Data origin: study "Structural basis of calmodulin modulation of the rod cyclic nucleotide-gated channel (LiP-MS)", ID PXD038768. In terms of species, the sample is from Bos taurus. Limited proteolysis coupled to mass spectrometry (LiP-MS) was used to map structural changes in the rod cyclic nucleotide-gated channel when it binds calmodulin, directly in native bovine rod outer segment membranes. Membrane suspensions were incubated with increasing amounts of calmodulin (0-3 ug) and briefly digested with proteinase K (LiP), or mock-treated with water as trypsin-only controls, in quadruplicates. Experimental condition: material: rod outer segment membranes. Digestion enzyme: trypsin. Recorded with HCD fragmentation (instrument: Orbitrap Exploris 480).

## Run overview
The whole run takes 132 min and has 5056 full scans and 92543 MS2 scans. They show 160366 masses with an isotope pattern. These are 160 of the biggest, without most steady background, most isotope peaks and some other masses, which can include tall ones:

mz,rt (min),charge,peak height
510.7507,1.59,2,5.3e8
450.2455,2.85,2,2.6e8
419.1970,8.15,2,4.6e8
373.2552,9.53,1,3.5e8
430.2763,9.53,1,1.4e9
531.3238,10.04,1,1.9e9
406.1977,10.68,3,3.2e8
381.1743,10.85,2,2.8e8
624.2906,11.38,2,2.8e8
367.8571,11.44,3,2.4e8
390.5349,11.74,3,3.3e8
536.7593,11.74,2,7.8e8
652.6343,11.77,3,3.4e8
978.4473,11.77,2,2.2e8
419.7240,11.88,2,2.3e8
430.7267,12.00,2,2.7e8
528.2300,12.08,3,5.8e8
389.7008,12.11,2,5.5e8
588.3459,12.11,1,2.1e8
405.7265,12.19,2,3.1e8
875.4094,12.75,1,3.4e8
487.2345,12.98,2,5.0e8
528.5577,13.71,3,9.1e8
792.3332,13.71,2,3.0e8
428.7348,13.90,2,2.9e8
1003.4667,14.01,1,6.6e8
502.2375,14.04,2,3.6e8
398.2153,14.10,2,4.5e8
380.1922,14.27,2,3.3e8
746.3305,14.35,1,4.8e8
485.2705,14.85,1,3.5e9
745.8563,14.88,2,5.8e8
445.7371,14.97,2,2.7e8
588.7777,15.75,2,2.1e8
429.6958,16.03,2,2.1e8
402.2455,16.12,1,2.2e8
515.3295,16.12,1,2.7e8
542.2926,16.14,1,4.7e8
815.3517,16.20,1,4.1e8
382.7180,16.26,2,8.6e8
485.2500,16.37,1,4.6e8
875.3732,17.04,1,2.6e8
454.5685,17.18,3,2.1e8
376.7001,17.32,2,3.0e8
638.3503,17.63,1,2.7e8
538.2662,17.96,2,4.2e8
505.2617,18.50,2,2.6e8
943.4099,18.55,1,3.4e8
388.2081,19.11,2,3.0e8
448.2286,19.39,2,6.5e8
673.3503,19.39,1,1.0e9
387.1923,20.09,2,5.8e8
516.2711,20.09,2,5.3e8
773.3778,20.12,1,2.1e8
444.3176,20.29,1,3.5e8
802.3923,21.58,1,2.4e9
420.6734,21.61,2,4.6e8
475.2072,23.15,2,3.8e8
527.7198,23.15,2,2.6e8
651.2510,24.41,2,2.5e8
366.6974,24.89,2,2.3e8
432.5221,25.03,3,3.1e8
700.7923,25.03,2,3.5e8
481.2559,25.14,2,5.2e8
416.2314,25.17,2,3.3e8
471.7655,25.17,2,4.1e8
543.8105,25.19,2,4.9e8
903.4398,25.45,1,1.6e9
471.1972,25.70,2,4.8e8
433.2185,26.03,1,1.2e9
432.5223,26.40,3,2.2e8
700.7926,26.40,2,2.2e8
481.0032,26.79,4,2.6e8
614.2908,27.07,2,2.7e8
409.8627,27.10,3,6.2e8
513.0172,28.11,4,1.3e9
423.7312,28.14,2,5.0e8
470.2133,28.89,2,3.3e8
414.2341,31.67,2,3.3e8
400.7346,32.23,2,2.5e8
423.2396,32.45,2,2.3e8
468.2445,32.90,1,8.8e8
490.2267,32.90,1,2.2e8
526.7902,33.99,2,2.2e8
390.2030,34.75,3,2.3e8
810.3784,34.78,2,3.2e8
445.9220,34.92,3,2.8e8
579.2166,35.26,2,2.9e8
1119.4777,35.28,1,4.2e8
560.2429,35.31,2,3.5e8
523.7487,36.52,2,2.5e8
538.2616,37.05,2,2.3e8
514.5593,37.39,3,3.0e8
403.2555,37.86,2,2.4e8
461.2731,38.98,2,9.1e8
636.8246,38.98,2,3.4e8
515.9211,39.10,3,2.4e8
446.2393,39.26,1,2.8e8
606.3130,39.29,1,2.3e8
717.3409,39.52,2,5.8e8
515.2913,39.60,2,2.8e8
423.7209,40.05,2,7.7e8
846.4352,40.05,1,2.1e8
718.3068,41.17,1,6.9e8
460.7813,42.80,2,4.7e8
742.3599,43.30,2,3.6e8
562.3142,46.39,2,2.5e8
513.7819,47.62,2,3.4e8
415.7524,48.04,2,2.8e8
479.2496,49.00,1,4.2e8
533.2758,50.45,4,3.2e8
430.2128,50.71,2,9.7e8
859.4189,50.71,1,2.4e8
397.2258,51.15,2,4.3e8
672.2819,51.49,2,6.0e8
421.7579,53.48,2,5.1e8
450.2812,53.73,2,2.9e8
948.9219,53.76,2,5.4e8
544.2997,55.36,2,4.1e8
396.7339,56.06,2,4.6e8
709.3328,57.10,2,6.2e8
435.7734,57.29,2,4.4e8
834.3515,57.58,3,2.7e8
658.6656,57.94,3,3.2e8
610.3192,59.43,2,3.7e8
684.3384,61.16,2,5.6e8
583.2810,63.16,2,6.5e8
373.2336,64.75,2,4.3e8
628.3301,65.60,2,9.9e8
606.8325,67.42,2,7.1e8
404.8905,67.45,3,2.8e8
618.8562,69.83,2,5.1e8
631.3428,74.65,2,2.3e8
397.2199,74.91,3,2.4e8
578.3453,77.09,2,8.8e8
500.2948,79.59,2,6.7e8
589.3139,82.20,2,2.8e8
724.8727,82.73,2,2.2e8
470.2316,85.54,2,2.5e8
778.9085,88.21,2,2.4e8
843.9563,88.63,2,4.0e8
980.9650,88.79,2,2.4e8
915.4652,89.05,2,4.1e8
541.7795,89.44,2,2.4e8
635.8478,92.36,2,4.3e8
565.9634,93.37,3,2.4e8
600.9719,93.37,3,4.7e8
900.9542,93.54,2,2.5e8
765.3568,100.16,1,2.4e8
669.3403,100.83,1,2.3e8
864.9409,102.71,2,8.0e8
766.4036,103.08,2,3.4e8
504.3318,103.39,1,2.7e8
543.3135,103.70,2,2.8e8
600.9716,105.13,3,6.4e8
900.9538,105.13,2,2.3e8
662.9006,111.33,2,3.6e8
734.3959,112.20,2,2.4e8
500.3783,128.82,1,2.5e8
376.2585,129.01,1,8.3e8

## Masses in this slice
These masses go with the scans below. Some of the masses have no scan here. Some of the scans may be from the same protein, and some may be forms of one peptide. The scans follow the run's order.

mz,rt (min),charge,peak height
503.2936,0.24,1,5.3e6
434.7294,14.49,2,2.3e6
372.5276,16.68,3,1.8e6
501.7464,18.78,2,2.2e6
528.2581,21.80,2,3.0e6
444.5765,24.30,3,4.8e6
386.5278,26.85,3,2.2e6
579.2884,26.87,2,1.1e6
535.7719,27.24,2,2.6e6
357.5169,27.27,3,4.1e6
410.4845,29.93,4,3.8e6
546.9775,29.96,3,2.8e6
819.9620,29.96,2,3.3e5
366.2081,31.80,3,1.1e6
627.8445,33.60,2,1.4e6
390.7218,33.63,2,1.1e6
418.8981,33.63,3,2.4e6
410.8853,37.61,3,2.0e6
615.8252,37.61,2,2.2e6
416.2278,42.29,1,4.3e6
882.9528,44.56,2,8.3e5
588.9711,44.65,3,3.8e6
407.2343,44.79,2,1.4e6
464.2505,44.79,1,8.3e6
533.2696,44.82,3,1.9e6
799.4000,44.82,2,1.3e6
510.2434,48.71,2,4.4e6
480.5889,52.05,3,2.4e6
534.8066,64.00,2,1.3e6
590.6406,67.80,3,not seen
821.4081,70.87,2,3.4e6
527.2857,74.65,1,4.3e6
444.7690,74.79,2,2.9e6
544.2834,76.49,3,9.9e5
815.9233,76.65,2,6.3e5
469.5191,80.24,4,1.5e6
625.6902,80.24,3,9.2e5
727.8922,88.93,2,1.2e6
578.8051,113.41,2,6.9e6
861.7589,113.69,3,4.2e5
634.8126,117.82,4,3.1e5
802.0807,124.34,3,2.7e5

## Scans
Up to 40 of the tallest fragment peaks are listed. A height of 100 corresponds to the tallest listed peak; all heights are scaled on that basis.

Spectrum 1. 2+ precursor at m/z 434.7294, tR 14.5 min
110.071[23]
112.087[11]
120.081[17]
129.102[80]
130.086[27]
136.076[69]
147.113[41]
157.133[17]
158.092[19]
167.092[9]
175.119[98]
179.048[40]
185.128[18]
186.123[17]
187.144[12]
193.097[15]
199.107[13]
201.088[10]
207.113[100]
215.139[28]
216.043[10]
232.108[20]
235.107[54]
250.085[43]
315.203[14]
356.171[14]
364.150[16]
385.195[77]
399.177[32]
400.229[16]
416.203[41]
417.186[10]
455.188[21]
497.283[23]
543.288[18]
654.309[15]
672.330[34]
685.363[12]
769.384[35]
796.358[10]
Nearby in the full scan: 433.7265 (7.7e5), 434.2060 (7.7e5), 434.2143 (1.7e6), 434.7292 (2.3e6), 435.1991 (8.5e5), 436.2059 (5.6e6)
Peaks accounted for: 147.113: y1; 315.203: y3; 543.288: y5; 672.330: y6; 769.384: y7; 385.195: y7^2+; 129.102: y1-H2O; 130.086: y1-NH3; 455.188: internal PENN
Likeliest peptide: VPENNPAK (prob. 99%)

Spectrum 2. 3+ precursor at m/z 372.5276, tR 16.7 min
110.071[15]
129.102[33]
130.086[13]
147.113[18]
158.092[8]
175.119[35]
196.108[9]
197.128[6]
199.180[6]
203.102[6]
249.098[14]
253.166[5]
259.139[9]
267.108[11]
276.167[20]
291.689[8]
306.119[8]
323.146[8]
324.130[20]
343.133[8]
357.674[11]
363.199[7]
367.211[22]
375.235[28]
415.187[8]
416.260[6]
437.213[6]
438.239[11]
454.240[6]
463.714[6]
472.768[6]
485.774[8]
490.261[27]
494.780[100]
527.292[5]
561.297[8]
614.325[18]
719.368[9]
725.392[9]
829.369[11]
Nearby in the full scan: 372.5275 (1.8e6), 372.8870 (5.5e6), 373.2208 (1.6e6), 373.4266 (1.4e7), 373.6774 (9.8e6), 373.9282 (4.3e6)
Peaks accounted for: 175.119: y1; 416.260: y3; 454.240: y8^2+; 158.092: y1-NH3; 527.292: y4-H2O; 110.071: H immonium
Likeliest peptide: AHHAGPELQR (prob. 60%)

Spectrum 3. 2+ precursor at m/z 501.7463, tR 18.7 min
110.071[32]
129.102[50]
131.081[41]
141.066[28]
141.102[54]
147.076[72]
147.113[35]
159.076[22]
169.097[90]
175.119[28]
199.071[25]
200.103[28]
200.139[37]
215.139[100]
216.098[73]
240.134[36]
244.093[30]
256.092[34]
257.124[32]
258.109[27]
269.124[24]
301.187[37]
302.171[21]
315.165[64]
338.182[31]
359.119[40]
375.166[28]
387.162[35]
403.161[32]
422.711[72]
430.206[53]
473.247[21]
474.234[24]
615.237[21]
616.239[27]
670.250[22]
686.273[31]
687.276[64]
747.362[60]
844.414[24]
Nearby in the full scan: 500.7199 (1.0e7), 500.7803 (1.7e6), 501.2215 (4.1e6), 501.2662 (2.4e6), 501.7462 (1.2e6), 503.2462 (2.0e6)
Peaks accounted for: 147.113: y1; 747.362: y7; 844.414: y8; 422.711: y8^2+; 159.076: b2; 129.102: y1-H2O; 141.066: b2-H2O; 131.081: a2
Likeliest peptide: SAPGNLDNSK (prob. 70%)

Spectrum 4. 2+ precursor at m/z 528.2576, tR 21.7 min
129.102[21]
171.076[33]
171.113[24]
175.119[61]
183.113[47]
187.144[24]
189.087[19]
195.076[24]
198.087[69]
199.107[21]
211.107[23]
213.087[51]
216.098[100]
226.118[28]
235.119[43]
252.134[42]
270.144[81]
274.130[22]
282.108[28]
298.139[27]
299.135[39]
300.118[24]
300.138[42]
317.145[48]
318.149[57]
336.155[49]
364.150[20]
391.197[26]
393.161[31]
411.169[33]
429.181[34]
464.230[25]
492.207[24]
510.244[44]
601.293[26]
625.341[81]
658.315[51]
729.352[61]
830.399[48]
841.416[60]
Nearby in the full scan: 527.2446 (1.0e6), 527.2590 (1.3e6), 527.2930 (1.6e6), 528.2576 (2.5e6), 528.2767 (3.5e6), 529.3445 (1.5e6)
Peaks accounted for: 175.119: y1; 601.293: y5; 658.315: y6; 729.352: y7; 830.399: y8; 464.230: y9^2+; 226.118: b3
Likeliest peptide: GAPTAGPAEER (prob. 99%)

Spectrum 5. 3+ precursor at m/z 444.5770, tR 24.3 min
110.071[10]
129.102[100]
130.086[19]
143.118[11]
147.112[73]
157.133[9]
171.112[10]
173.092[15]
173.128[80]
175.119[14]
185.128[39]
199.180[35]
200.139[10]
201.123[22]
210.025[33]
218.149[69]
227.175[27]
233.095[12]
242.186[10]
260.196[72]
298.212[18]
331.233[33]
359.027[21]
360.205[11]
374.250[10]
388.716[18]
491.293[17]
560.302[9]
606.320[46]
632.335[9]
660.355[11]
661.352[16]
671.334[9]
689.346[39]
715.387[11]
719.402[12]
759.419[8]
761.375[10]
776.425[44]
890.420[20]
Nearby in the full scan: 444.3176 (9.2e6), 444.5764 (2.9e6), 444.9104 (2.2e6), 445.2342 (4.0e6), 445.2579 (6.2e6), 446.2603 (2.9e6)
Peaks accounted for: 175.119: y1; 374.250: y3; 632.335: y5; 761.375: y6; 890.420: y7; 242.186: b2
Likeliest peptide: KLTVEEEEAKR (prob. 90%)

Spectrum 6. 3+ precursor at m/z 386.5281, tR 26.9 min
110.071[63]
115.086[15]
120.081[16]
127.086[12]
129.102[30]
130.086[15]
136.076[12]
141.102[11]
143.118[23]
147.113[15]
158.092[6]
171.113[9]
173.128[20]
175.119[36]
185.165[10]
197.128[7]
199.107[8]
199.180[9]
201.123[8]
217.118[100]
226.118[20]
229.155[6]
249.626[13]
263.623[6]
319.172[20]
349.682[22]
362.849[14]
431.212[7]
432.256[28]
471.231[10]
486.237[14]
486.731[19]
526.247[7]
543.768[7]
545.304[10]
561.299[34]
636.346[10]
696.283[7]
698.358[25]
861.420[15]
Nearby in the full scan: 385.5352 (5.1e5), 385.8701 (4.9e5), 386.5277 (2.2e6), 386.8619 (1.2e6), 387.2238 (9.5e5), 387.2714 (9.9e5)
Peaks accounted for: 319.172: y3; 432.256: y4; 561.299: y5; 698.358: y6; 349.682: y6^2+; 861.420: y7; 431.212: y7^2+; 543.768: y9^2+; 362.849: y9^3+; 486.237: y8-H2O^2+; 486.731: y8-NH3^2+; 141.102: a2; 110.071: H immonium; 136.076: Y immonium
Likeliest peptide: APQYHEIGRS (prob. 99%)

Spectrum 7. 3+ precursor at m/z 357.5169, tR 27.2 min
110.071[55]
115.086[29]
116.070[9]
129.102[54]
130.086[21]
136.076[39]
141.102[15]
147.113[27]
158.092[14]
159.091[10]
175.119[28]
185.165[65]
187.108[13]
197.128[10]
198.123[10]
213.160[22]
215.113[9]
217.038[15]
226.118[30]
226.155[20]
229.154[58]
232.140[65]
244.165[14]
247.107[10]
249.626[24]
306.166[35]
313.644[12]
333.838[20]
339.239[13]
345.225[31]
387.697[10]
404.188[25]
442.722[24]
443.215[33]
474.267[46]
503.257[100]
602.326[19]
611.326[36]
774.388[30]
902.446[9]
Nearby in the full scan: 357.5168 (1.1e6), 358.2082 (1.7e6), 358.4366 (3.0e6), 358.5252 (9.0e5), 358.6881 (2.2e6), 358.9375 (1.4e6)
Relative to scan 6, this peptide measures about 87.03 Da lighter. Moved by the same mass, divided by the ion's charge: scan 6's y3 to 232.140 (y2 here), y4 to 345.225 (y3 here), y5 to 474.267 (y4 here), y6 to 611.326 (y5 here), y6^2+ to 306.166 (y5^2+ here).
Peaks accounted for: 175.119: y1; 232.140: y2; 345.225: y3; 474.267: y4; 611.326: y5; 306.166: y5^2+; 774.388: y6; 387.697: y6^2+; 902.446: y7; 333.838: y8^3+; 158.092: y1-NH3; 215.113: y2-NH3; 442.722: y7-H2O^2+; 443.215: y7-NH3^2+; 141.102: a2; 198.123: internal PQ-CO; 226.118: internal PQ; 110.071: H immonium; 136.076: Y immonium
Likeliest peptide: APQYHEIGR (prob. 99%)

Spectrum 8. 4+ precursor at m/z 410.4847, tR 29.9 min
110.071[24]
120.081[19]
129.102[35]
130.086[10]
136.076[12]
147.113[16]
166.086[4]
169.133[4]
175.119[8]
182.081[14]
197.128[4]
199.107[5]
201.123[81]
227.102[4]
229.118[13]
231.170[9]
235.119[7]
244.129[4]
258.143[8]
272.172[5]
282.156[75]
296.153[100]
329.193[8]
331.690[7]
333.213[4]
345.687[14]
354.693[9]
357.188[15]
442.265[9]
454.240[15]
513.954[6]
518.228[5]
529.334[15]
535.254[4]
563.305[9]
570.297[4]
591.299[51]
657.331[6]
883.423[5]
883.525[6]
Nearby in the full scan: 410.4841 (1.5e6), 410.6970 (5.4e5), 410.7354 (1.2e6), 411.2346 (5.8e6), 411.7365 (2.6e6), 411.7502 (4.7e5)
Peaks accounted for: 147.113: y1; 333.213: y3; 529.334: y5; 883.525: y8; 442.265: y8^2+; 513.954: y14^3+; 201.123: b2; 129.102: y1-H2O; 130.086: y1-NH3
Likeliest peptide: VTRPNTSPEKPVSVK (prob. 90%)

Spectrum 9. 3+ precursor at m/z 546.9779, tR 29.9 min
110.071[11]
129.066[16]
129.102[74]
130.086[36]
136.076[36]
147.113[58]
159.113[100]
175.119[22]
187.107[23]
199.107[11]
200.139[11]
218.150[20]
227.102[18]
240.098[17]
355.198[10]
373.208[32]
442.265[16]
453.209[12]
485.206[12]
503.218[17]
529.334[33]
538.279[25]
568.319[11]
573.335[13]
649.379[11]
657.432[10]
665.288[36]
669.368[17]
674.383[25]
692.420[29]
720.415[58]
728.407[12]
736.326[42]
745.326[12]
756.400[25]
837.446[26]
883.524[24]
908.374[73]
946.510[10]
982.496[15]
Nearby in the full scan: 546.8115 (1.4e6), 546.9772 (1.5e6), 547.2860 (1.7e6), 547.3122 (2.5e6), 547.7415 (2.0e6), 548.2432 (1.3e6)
Same neutral mass as scan 8, at another charge and at about the same time. Shared peaks include scan 8's y1, y5, y8 and y8^2+.
Peaks accounted for: 147.113: y1; 529.334: y5; 657.432: y6; 883.524: y8; 442.265: y8^2+; 568.319: b5; 669.368: b6; 756.400: b7; 982.496: b9; 129.102: y1-H2O; 130.086: y1-NH3; 728.407: a7; 355.198: internal PEK
Likeliest peptide: VTRPNTSPEKPVSVK (prob. 90%)

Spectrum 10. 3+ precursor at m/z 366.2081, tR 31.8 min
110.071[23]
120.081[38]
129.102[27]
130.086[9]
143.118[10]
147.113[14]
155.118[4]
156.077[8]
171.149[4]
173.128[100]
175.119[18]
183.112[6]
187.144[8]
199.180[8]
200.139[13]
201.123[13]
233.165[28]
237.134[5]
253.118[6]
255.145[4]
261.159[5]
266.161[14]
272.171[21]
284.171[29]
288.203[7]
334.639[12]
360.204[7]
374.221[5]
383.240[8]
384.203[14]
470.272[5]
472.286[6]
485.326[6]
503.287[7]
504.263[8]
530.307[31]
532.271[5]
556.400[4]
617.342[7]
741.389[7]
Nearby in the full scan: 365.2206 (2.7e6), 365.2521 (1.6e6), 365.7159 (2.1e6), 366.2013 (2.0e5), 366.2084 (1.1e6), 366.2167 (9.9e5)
Peaks accounted for: 175.119: y1; 272.171: y2; 472.286: y4; 741.389: y7; 255.145: y2-NH3; 200.139: a2; 360.204: precursor-H2O^3+
Likeliest peptide: QVKPGDSLPR (prob. 80%)

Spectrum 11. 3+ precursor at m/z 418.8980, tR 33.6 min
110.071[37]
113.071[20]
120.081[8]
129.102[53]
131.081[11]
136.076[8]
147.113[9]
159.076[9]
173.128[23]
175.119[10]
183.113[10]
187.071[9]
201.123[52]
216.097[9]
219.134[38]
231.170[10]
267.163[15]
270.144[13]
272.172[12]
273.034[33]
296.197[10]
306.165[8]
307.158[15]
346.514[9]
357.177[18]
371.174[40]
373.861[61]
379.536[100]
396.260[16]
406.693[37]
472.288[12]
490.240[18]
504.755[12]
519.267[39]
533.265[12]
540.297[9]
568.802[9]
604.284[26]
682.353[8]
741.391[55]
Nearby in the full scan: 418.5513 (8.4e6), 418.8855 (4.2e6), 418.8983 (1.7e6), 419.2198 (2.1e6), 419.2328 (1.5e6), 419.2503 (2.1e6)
Peaks accounted for: 175.119: y1; 272.172: y2; 472.288: y4; 741.391: y7; 159.076: b2; 540.297: y10-NH3^2+; 131.081: a2
Likeliest peptide: ASQVKPGDSLPR (prob. 90%)

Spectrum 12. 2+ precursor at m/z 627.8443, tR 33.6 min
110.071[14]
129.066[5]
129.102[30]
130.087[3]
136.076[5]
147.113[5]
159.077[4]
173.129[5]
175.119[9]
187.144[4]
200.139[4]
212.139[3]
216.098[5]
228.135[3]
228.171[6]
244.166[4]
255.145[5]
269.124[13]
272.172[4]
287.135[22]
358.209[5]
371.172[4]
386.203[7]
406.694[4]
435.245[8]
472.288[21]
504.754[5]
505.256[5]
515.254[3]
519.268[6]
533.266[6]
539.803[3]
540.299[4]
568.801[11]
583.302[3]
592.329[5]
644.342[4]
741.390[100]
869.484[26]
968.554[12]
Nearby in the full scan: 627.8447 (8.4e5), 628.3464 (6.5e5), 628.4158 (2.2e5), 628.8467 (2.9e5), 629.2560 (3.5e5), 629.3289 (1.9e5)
The same neutral mass as scan 11, in a different charge state and at about the same time. Recurring here: scan 11's b2, y1, y2, y4 and y7.
Peaks accounted for: 175.119: y1; 272.172: y2; 472.288: y4; 644.342: y6; 741.390: y7; 869.484: y8; 435.245: y8^2+; 968.554: y9; 592.329: y11^2+; 159.077: b2; 287.135: b3; 386.203: b4; 255.145: y2-NH3; 539.803: y10-H2O^2+; 540.299: y10-NH3^2+; 269.124: b3-H2O; 358.209: a4; 200.139: internal QV-CO; 216.098: internal SQ; 228.135: internal QV; 228.171: internal VK
Likeliest peptide: ASQVKPGDSLPR (prob. 99%)

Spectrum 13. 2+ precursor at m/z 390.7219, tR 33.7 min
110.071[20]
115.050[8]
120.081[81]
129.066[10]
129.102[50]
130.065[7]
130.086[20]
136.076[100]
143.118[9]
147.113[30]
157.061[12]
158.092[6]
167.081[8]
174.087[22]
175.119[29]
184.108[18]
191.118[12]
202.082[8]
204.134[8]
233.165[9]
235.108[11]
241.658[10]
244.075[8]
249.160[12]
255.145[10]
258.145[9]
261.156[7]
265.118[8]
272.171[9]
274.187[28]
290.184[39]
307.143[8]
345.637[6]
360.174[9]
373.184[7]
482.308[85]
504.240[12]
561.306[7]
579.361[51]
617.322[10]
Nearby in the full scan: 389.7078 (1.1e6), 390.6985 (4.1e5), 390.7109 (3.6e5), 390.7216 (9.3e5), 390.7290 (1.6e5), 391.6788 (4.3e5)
Peaks accounted for: 175.119: y1; 272.171: y2; 482.308: y4; 241.658: y4^2+; 579.361: y5; 290.184: y5^2+; 202.082: b2; 158.092: y1-NH3; 255.145: y2-NH3; 174.087: a2
Likeliest peptide: NSPPLPR (prob. 85%)

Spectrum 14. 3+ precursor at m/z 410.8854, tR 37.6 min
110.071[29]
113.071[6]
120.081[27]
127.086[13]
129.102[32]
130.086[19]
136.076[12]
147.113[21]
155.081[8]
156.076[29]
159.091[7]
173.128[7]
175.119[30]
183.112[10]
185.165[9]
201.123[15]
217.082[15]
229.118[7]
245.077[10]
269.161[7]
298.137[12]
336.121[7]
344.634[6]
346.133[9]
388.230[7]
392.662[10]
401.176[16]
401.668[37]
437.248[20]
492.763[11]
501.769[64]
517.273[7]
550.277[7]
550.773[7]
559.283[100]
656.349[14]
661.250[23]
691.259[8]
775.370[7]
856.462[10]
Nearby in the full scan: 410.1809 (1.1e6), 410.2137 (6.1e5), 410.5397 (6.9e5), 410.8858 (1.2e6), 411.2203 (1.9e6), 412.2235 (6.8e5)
Peaks accounted for: 175.119: y1; 388.230: y3; 517.273: y4; 437.248: y7^2+; 501.769: y8^2+; 559.283: y9^2+; 229.118: b2; 656.349: y5-NH3; 856.462: y7-NH3; 492.763: y8-H2O^2+; 550.277: y9-H2O^2+; 550.773: y9-NH3^2+; 201.123: a2; 217.082: internal ES; 245.077: internal DE
Likeliest peptide: LDESIRENVR (prob. 99%)

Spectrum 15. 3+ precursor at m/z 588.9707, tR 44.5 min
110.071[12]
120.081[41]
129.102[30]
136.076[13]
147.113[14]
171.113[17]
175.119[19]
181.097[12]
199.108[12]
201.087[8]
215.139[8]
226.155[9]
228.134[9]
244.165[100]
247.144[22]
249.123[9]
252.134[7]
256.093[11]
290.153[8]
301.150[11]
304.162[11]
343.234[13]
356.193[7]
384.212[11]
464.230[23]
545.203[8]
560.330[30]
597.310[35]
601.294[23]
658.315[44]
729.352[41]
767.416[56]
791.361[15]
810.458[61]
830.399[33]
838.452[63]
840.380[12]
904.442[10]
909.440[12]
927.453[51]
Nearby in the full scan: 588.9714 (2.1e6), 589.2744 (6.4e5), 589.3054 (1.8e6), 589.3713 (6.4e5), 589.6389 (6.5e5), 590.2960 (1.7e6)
Against scan 4, the neutral mass is about 709.39 Da heavier. The peaks in common include that scan's y1, y5, y6, y7, y8 and y9^2+.
Peaks accounted for: 175.119: y1; 304.162: y2; 601.294: y5; 301.150: y5^2+; 658.315: y6; 729.352: y7; 830.399: y8; 927.453: y9; 464.230: y9^2+; 597.310: b7; 767.416: b9; 384.212: b9^2+; 838.452: b10; 909.440: y9-H2O; 290.153: b7-H2O^2+; 810.458: a10; 171.113: internal GL; 181.097: internal PT-H2O; 199.108: internal PT; 201.087: internal AE; 228.134: internal GLG
Likeliest peptide: RGPGATGLGAPTAGPAEER (prob. 99%)

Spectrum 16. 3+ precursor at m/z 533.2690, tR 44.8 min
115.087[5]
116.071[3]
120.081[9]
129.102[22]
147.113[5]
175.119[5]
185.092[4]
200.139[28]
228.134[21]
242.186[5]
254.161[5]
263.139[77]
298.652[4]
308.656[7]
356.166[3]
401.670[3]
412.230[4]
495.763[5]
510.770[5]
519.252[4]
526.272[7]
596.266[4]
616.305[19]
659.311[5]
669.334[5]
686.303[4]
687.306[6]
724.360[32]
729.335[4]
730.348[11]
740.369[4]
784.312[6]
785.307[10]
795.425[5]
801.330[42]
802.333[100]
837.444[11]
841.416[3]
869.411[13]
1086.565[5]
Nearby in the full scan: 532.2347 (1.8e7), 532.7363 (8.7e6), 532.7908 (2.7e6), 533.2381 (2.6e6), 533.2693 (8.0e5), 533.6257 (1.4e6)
Peaks accounted for: 175.119: y1; 519.252: y5; 616.305: y6; 308.656: y6^2+; 669.334: b7; 740.369: b8; 869.411: b9; 841.416: a9
Likeliest peptide: RGPDATAAELPGSAER (prob. 90%)

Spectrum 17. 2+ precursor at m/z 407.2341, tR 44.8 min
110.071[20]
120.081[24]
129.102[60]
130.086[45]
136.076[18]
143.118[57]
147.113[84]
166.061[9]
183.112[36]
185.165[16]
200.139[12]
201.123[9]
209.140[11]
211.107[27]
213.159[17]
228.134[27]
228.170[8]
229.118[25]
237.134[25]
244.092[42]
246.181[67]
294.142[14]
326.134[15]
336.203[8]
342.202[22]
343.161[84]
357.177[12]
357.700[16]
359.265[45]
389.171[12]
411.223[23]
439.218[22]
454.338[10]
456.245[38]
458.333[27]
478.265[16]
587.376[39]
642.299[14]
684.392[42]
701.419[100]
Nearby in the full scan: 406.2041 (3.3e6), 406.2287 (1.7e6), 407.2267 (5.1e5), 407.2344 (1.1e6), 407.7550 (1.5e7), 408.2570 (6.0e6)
Peaks accounted for: 147.113: y1; 478.265: y4; 357.700: y6^2+; 237.134: b2; 336.203: b3; 129.102: y1-H2O; 130.086: y1-NH3; 209.140: a2; 110.071: H immonium; 120.081: F immonium
Likeliest peptide: VHVPFSK (prob. 90%)

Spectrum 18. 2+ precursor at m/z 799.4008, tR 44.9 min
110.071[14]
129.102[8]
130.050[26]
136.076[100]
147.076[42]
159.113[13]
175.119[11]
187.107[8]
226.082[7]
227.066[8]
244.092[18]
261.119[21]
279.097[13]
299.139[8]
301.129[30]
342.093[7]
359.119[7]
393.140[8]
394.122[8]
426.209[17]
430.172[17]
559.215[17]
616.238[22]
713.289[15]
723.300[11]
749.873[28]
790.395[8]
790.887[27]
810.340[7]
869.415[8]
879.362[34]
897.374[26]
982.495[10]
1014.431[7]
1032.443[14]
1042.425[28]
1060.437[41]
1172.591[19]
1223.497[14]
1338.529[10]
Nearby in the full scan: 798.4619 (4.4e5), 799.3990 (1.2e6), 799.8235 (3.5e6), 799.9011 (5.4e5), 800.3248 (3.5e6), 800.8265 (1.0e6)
Peaks accounted for: 175.119: y1; 1172.591: y12; 426.209: b4; 869.415: b9; 982.495: b10; 790.395: precursor-H2O^2+; 790.887: precursor-NH3^2+
Likeliest peptide: RGPDATAAELPGSAER (prob. 90%)

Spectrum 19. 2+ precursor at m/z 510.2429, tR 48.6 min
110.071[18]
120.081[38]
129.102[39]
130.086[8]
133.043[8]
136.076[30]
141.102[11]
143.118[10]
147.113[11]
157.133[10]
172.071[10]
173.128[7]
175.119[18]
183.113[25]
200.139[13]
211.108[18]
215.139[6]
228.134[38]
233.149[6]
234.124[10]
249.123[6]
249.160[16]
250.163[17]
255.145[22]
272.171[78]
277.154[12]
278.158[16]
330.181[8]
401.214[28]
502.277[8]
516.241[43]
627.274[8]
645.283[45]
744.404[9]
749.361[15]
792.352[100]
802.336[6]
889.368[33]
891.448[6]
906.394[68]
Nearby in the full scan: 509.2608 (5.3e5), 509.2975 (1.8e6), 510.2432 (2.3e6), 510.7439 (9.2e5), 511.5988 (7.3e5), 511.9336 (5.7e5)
Peaks accounted for: 175.119: y1; 272.171: y2; 401.214: y3; 516.241: y4; 645.283: y5; 792.352: y6; 906.394: y7; 228.134: b2; 255.145: y2-NH3; 627.274: y5-H2O; 889.368: y7-NH3; 211.108: b2-NH3; 200.139: a2; 120.081: F immonium
Likeliest peptide: INFEDEPR (prob. 99%)

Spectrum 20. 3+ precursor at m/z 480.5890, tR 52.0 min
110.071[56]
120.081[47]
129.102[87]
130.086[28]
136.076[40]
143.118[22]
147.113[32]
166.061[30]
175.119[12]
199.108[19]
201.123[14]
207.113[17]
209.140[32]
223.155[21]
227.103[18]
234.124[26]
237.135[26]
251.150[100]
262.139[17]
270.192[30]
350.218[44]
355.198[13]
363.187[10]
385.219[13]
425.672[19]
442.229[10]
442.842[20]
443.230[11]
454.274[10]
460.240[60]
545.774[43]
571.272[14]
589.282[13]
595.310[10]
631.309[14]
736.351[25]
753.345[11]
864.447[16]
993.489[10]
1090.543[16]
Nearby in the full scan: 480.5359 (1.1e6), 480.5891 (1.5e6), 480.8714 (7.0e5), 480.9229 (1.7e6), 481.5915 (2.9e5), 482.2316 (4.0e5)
Peaks accounted for: 147.113: y1; 262.139: y2; 363.187: y3; 460.240: y4; 589.282: y5; 736.351: y6; 864.447: y7; 993.489: y8; 1090.543: y9; 545.774: y9^2+; 595.310: y10^2+; 251.150: b2; 350.218: b3; 129.102: y1-H2O; 130.086: y1-NH3; 442.229: y4-H2O; 571.272: y5-H2O; 223.155: a2; 199.108: internal PT; 209.140: internal HV-CO; 227.103: internal PE; 237.135: internal HV; 355.198: internal PEK; 631.309: internal PEKFE; 110.071: H immonium; 120.081: F immonium
Likeliest peptide: LHVPEKFEPTDK (prob. 99%)

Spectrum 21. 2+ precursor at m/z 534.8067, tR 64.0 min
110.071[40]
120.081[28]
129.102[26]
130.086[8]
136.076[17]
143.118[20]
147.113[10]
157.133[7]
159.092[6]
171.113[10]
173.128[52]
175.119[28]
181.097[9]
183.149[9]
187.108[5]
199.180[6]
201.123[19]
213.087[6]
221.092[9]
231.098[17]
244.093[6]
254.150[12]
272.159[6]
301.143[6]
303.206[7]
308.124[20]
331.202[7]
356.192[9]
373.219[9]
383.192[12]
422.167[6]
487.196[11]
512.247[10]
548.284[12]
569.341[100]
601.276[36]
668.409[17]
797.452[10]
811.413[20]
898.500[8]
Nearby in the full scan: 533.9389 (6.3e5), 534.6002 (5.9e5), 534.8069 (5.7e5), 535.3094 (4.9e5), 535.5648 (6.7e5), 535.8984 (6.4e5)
Peaks accounted for: 175.119: y1; 373.219: y3; 569.341: y5; 668.409: y6; 797.452: y7; 898.500: y8; 171.113: b2; 272.159: b3; 356.192: y3-NH3; 254.150: b3-H2O; 383.192: b4-H2O; 143.118: a2
Likeliest peptide: GLTEVPVPTR (prob. 99%)

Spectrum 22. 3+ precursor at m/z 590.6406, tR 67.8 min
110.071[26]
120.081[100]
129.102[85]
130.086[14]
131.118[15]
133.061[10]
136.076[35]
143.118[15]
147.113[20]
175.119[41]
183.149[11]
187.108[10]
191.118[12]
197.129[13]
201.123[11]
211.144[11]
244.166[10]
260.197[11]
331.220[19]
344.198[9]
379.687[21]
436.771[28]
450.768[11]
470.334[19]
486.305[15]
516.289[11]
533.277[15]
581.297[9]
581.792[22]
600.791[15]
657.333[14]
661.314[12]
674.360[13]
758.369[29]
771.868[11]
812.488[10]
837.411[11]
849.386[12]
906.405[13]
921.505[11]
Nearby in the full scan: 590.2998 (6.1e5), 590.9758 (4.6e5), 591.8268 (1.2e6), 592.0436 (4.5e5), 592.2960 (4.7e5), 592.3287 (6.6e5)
Peaks accounted for: 147.113: y1; 244.166: y2; 661.314: y7; 758.369: y8; 379.687: y8^2+; 129.102: y1-H2O; 130.086: y1-NH3; 211.144: b4-NH3^2+; 344.198: internal PVF; 120.081: F immonium
Likeliest peptide: KIPVFPN(+0.98)GSAPSSGDAPK (prob. 50%)

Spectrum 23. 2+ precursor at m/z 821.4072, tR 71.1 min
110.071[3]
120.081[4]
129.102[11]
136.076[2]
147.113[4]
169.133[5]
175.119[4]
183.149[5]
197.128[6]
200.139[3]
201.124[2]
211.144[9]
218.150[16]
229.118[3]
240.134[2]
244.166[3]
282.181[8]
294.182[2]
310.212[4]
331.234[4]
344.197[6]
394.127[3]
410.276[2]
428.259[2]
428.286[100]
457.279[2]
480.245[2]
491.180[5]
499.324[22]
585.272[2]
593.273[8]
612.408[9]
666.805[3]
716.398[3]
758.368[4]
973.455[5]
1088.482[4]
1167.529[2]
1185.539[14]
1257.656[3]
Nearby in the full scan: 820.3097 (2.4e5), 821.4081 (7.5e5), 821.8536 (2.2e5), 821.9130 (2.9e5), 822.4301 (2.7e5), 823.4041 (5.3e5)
Peaks accounted for: 147.113: y1; 244.166: y2; 758.368: y8; 973.455: y11; 1088.482: y12; 1185.539: y13; 593.273: y13^2+; 666.805: y14^2+; 211.144: b2; 310.212: b3; 457.279: b4; 129.102: y1-H2O; 1167.529: y13-H2O; 183.149: a2; 344.197: internal PVF; 120.081: F immonium
Likeliest peptide: IPVFPN(+0.98)GSAPSSGDAPK (prob. 99%)

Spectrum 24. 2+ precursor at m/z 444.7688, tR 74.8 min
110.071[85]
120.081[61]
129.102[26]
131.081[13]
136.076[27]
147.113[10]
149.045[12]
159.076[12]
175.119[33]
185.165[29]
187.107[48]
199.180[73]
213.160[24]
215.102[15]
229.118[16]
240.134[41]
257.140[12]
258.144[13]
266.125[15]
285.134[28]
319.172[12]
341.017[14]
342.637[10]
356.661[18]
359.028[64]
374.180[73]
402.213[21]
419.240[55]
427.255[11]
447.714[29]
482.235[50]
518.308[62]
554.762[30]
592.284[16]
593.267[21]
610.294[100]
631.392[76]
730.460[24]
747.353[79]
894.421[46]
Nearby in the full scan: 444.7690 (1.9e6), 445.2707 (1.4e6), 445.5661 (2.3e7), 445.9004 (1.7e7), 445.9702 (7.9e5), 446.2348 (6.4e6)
Peaks accounted for: 175.119: y1; 419.240: y3; 518.308: y4; 631.392: y5; 730.460: y6; 159.076: b2; 258.144: b3; 402.213: y3-NH3; 240.134: b3-H2O; 131.081: a2; 120.081: F immonium
Likeliest peptide: GTVIVPFR (prob. 98%)

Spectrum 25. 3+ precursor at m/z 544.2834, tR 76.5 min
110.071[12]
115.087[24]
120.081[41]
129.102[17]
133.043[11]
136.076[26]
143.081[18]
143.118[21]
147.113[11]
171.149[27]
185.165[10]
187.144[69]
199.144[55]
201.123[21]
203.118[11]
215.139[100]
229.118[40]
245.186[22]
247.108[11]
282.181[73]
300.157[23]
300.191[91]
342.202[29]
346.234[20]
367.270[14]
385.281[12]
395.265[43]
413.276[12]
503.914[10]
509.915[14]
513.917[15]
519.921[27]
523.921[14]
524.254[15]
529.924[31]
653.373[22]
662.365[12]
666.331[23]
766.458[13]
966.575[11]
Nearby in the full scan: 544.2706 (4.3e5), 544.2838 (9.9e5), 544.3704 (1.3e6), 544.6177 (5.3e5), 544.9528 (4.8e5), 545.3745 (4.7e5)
Peaks accounted for: 147.113: y1; 653.373: y6; 766.458: y7; 966.575: y9; 143.081: b2; 129.102: y1-H2O; 115.087: a2; 110.071: H immonium; 133.043: C(cam) immonium; 136.076: Y immonium
Likeliest peptide: AAQYAC(+57.02)SLLGHALQK (prob. 90%)

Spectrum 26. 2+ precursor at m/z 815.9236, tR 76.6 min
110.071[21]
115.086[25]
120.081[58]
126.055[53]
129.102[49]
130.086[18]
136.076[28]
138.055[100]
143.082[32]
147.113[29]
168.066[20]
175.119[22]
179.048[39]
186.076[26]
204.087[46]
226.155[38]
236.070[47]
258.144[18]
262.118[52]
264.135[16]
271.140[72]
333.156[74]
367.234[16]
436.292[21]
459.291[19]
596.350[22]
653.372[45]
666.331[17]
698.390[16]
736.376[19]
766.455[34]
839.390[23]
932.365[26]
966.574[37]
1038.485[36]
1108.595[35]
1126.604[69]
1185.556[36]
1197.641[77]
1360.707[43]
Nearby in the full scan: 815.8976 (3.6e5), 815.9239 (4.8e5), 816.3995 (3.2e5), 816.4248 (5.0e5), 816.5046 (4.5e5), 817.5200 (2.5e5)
The same neutral mass as scan 25, in a different charge state and at about the same time. Shared peaks include that scan's b2, y1, y6, y7 and y9.
Peaks accounted for: 147.113: y1; 459.291: y4; 596.350: y5; 653.372: y6; 766.455: y7; 966.574: y9; 1126.604: y10; 1197.641: y11; 1360.707: y12; 143.082: b2; 271.140: b3; 129.102: y1-H2O; 130.086: y1-NH3; 258.144: y2-NH3; 1108.595: y10-H2O; 736.376: y13-NH3^2+; 115.086: a2; 110.071: H immonium; 136.076: Y immonium
Likeliest peptide: AAQYAC(+57.02)SLLGHALQK (prob. 99%)
Another precursor seems to contribute: FNALFAQGNYSEAAK/2 at m/z 815.90, with 262.118: b2; 333.156: b3; 839.390: y8; 1038.485: y10; 1185.556: y11

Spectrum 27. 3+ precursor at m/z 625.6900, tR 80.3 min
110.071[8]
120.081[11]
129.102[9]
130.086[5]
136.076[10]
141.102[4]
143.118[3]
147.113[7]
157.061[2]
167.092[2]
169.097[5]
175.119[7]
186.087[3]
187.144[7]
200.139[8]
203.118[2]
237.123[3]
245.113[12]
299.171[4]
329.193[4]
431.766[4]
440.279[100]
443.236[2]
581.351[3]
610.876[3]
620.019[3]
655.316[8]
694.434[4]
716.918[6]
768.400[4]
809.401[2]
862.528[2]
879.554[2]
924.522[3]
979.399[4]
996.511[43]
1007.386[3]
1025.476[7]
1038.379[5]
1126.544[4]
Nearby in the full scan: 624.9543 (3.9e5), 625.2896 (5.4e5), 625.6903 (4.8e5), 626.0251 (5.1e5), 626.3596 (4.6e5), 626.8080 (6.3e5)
Peaks accounted for: 175.119: y1; 329.193: y3; 879.554: y8; 440.279: y8^2+; 610.876: y11^2+; 716.918: y13^2+; 443.236: b4; 655.316: b6; 768.400: b7; 996.511: b9; 581.351: y5-NH3; 694.434: y6-NH3; 862.528: y8-NH3; 431.766: y8-NH3^2+; 620.019: precursor-NH3^3+; 141.102: internal PA-CO; 169.097: internal PA
Likeliest peptide: ATNRPDIIDPAILRPGR (prob. 85%)

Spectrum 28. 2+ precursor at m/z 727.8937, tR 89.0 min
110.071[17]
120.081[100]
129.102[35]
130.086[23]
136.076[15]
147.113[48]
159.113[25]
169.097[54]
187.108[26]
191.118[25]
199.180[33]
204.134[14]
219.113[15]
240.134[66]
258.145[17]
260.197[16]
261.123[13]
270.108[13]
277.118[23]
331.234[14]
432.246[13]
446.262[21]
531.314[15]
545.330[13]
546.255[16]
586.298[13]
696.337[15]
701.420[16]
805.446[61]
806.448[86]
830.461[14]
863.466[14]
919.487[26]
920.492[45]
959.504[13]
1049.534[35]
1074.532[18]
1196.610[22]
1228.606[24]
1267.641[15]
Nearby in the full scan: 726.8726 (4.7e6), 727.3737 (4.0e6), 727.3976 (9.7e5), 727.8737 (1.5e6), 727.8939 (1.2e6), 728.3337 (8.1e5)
Peaks accounted for: 147.113: y1; 204.134: y2; 432.246: y4; 531.314: y5; 701.420: y7; 830.461: y8; 959.504: y9; 1074.532: y10; 586.298: y11^2+; 1228.606: y12; 129.102: y1-H2O; 130.086: y1-NH3; 187.108: y2-NH3; 199.180: a2; 270.108: internal GPD
Likeliest peptide: LLGPDEEAVVDLGK (prob. 99%)

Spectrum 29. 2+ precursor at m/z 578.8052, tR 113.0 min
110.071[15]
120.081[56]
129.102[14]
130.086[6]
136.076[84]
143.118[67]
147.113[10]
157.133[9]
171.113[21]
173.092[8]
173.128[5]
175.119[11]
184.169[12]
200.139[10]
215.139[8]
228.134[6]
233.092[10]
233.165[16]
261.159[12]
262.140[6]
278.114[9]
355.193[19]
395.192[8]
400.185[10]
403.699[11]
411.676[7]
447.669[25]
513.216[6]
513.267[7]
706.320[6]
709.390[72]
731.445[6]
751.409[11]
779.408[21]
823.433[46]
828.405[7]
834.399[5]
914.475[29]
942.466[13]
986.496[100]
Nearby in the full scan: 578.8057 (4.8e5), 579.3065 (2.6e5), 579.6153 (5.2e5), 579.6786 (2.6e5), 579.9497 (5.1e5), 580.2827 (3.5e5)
Peaks accounted for: nothing assigned
Likeliest peptide: unidentified

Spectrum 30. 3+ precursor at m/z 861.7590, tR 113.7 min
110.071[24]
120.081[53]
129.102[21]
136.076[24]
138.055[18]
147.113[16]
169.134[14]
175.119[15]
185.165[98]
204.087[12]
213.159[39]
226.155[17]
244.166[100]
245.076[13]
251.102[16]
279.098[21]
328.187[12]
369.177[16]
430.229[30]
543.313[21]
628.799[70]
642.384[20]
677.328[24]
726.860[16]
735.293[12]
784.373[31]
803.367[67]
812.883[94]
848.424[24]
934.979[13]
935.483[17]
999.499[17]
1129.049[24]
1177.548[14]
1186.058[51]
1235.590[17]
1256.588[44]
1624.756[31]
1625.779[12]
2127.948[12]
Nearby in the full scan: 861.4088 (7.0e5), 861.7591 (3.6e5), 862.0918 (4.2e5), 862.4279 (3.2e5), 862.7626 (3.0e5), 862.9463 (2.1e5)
Peaks accounted for: 147.113: y1; 244.166: y2; 430.229: y4; 543.313: y5; 642.384: y6; 934.979: y15^2+; 999.499: y16^2+; 1186.058: y19^2+; 1235.590: y20^2+; 213.159: b2; 328.187: b3; 129.102: y1-H2O; 226.155: y2-H2O; 1177.548: y19-NH3^2+; 185.165: a2; 245.076: internal DE; 120.081: F immonium; 136.076: Y immonium; 935.483: y15^2+ isotope
Likeliest peptide: IVDEEEYERQENFFIVLGEPK (prob. 99%)

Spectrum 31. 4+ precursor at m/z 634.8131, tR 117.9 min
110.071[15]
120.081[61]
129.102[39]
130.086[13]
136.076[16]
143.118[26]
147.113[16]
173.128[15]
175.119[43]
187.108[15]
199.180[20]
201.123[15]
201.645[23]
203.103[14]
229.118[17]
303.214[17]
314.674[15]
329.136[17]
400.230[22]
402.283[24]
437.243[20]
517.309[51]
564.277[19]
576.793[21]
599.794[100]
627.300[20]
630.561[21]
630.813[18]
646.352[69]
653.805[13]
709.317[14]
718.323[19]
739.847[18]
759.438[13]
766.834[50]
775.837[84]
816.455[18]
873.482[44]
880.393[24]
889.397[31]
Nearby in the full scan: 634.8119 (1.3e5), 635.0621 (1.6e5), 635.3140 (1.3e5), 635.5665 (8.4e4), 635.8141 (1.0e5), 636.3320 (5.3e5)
Peaks accounted for: 175.119: y1; 303.214: y2; 402.283: y3; 201.645: y3^2+; 517.309: y4; 646.352: y5; 759.438: y6; 816.455: y7; 873.482: y8; 437.243: y8^2+; 627.300: y16^3+; 314.674: y5-H2O^2+; 203.103: a2; 630.561: precursor-NH3^4+; 630.813: precursor-NH3^4+ isotope
Likeliest peptide: ETVVEVPQVTWEDIGGLEDVKR and a potassium ion in place of a proton (+37.956 Da), position not fixed by the fragments (prob. 40%)

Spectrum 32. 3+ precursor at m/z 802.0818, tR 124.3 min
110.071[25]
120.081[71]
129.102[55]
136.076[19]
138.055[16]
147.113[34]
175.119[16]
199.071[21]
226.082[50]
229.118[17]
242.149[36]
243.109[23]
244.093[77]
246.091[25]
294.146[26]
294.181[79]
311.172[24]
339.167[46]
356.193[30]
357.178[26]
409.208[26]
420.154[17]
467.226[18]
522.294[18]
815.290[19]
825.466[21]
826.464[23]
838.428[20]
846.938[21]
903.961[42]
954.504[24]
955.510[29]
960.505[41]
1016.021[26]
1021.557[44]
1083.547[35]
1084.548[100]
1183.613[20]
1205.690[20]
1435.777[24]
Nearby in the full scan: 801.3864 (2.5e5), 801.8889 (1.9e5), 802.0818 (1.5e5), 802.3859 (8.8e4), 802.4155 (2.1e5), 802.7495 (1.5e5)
Peaks accounted for: 147.113: y1; 294.181: y2; 409.208: y3; 522.294: y4; 1021.557: y8; 1205.690: y10; 1435.777: y12; 846.938: y14^2+; 903.961: y15^2+; 960.505: y16^2+; 244.093: b2; 357.178: b3; 129.102: y1-H2O; 838.428: y14-NH3^2+; 1016.021: y17-NH3^2+; 226.082: b2-H2O; 339.167: b3-H2O; 467.226: b4-H2O; 229.118: internal LD; 242.149: internal LQ; 243.109: internal NQ; 356.193: internal NLQ; 120.081: F immonium
Likeliest peptide: ENLQLNQETEAIKEELLDFK (prob. 99%)

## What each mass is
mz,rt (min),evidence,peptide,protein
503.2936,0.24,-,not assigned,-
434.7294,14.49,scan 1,VPENNPAK,F11R
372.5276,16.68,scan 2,AHHAGPELQR (uncertain),"SLC4A7, if the peptide is right"
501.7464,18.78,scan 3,SAPGNLDNSK (uncertain),"SLC4A7, if the peptide is right"
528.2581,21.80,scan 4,GAPTAGPAEER,ADRA2A
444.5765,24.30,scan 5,KLTVEEEEAKR,SLC8A3
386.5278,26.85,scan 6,APQYHEIGRS,SLC4A7
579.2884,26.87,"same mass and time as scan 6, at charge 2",APQYHEIGRS,SLC4A7
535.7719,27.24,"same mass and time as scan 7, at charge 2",APQYHEIGR,SLC4A7
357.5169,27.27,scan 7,APQYHEIGR,SLC4A7
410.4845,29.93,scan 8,VTRPNTSPEKPVSVK,SLC4A7
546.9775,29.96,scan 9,VTRPNTSPEKPVSVK,SLC4A7
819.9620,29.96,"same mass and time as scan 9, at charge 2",VTRPNTSPEKPVSVK,SLC4A7
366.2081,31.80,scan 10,QVKPGDSLPR (uncertain),"ADRA2A, if the peptide is right"
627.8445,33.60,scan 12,ASQVKPGDSLPR,ADRA2A
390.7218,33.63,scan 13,NSPPLPR,SLC8A3
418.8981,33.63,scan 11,ASQVKPGDSLPR,ADRA2A
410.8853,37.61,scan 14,LDESIRENVR,SLC4A7
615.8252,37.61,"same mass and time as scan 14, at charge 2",LDESIRENVR,SLC4A7
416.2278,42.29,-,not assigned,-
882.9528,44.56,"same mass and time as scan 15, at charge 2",RGPGATGLGAPTAGPAEER,ADRA2A
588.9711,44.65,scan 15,RGPGATGLGAPTAGPAEER,ADRA2A
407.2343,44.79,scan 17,VHVPFSK,SLC4A7
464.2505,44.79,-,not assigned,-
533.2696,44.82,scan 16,RGPDATAAELPGSAER,ADRA2A
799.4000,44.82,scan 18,RGPDATAAELPGSAER,ADRA2A
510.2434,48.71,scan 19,INFEDEPR,SLC4A7
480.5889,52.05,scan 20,LHVPEKFEPTDK,SLC4A7
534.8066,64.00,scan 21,GLTEVPVPTR,SLC4A7
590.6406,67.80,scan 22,KIPVFPN(+0.98)GSAPSSGDAPK (only a guess),"SLC4A7, if the peptide is right"
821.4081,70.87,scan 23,IPVFPN(+0.98)GSAPSSGDAPK,SLC4A7
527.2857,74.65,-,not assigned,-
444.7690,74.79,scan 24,GTVIVPFR,SLC8A3
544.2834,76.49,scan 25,AAQYAC(+57.02)SLLGHALQK,PEX11B
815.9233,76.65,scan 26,AAQYAC(+57.02)SLLGHALQK,PEX11B
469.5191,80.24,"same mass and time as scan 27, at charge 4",ATNRPDIIDPAILRPGR,VCP
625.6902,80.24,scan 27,ATNRPDIIDPAILRPGR,VCP
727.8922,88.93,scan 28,LLGPDEEAVVDLGK,a variant or close relative of SLC4A7
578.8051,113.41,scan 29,not assigned,-
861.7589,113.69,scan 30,IVDEEEYERQENFFIVLGEPK,SLC8A3
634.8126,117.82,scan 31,"ETVVEVPQVTWEDIGGLEDVKR and a potassium ion in place of a proton (+37.956 Da), position not fixed by the fragments (only a guess)","VCP, if the peptide is right"
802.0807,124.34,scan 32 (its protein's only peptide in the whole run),ENLQLNQETEAIKEELLDFK,PTER (rests on one peptide)

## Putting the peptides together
- Scans 4, 11, 12, 15, 16 and 18: 4 peptides of Alpha-2A adrenergic receptor (ADRA2A, Q28838). These scans cover residues 249-264 and 340-370 of its 468 residues. Scan 10 may belong here too.
- Scans 5, 13, 24 and 30: 4 peptides of Sodium/calcium exchanger 1 (SLC8A3, E1BM32). These scans cover residues 504-510, 560-567, 602-622 and 641-651 of its 927 residues.
- Scans 6, 7, 8, 9, 14, 17, 19, 20, 21, 23 and 28: 10 peptides of Anion exchange protein (SLC4A7, A0A3Q1MXN1) or of its close relatives. Scans 2, 3 and 22 may belong here too.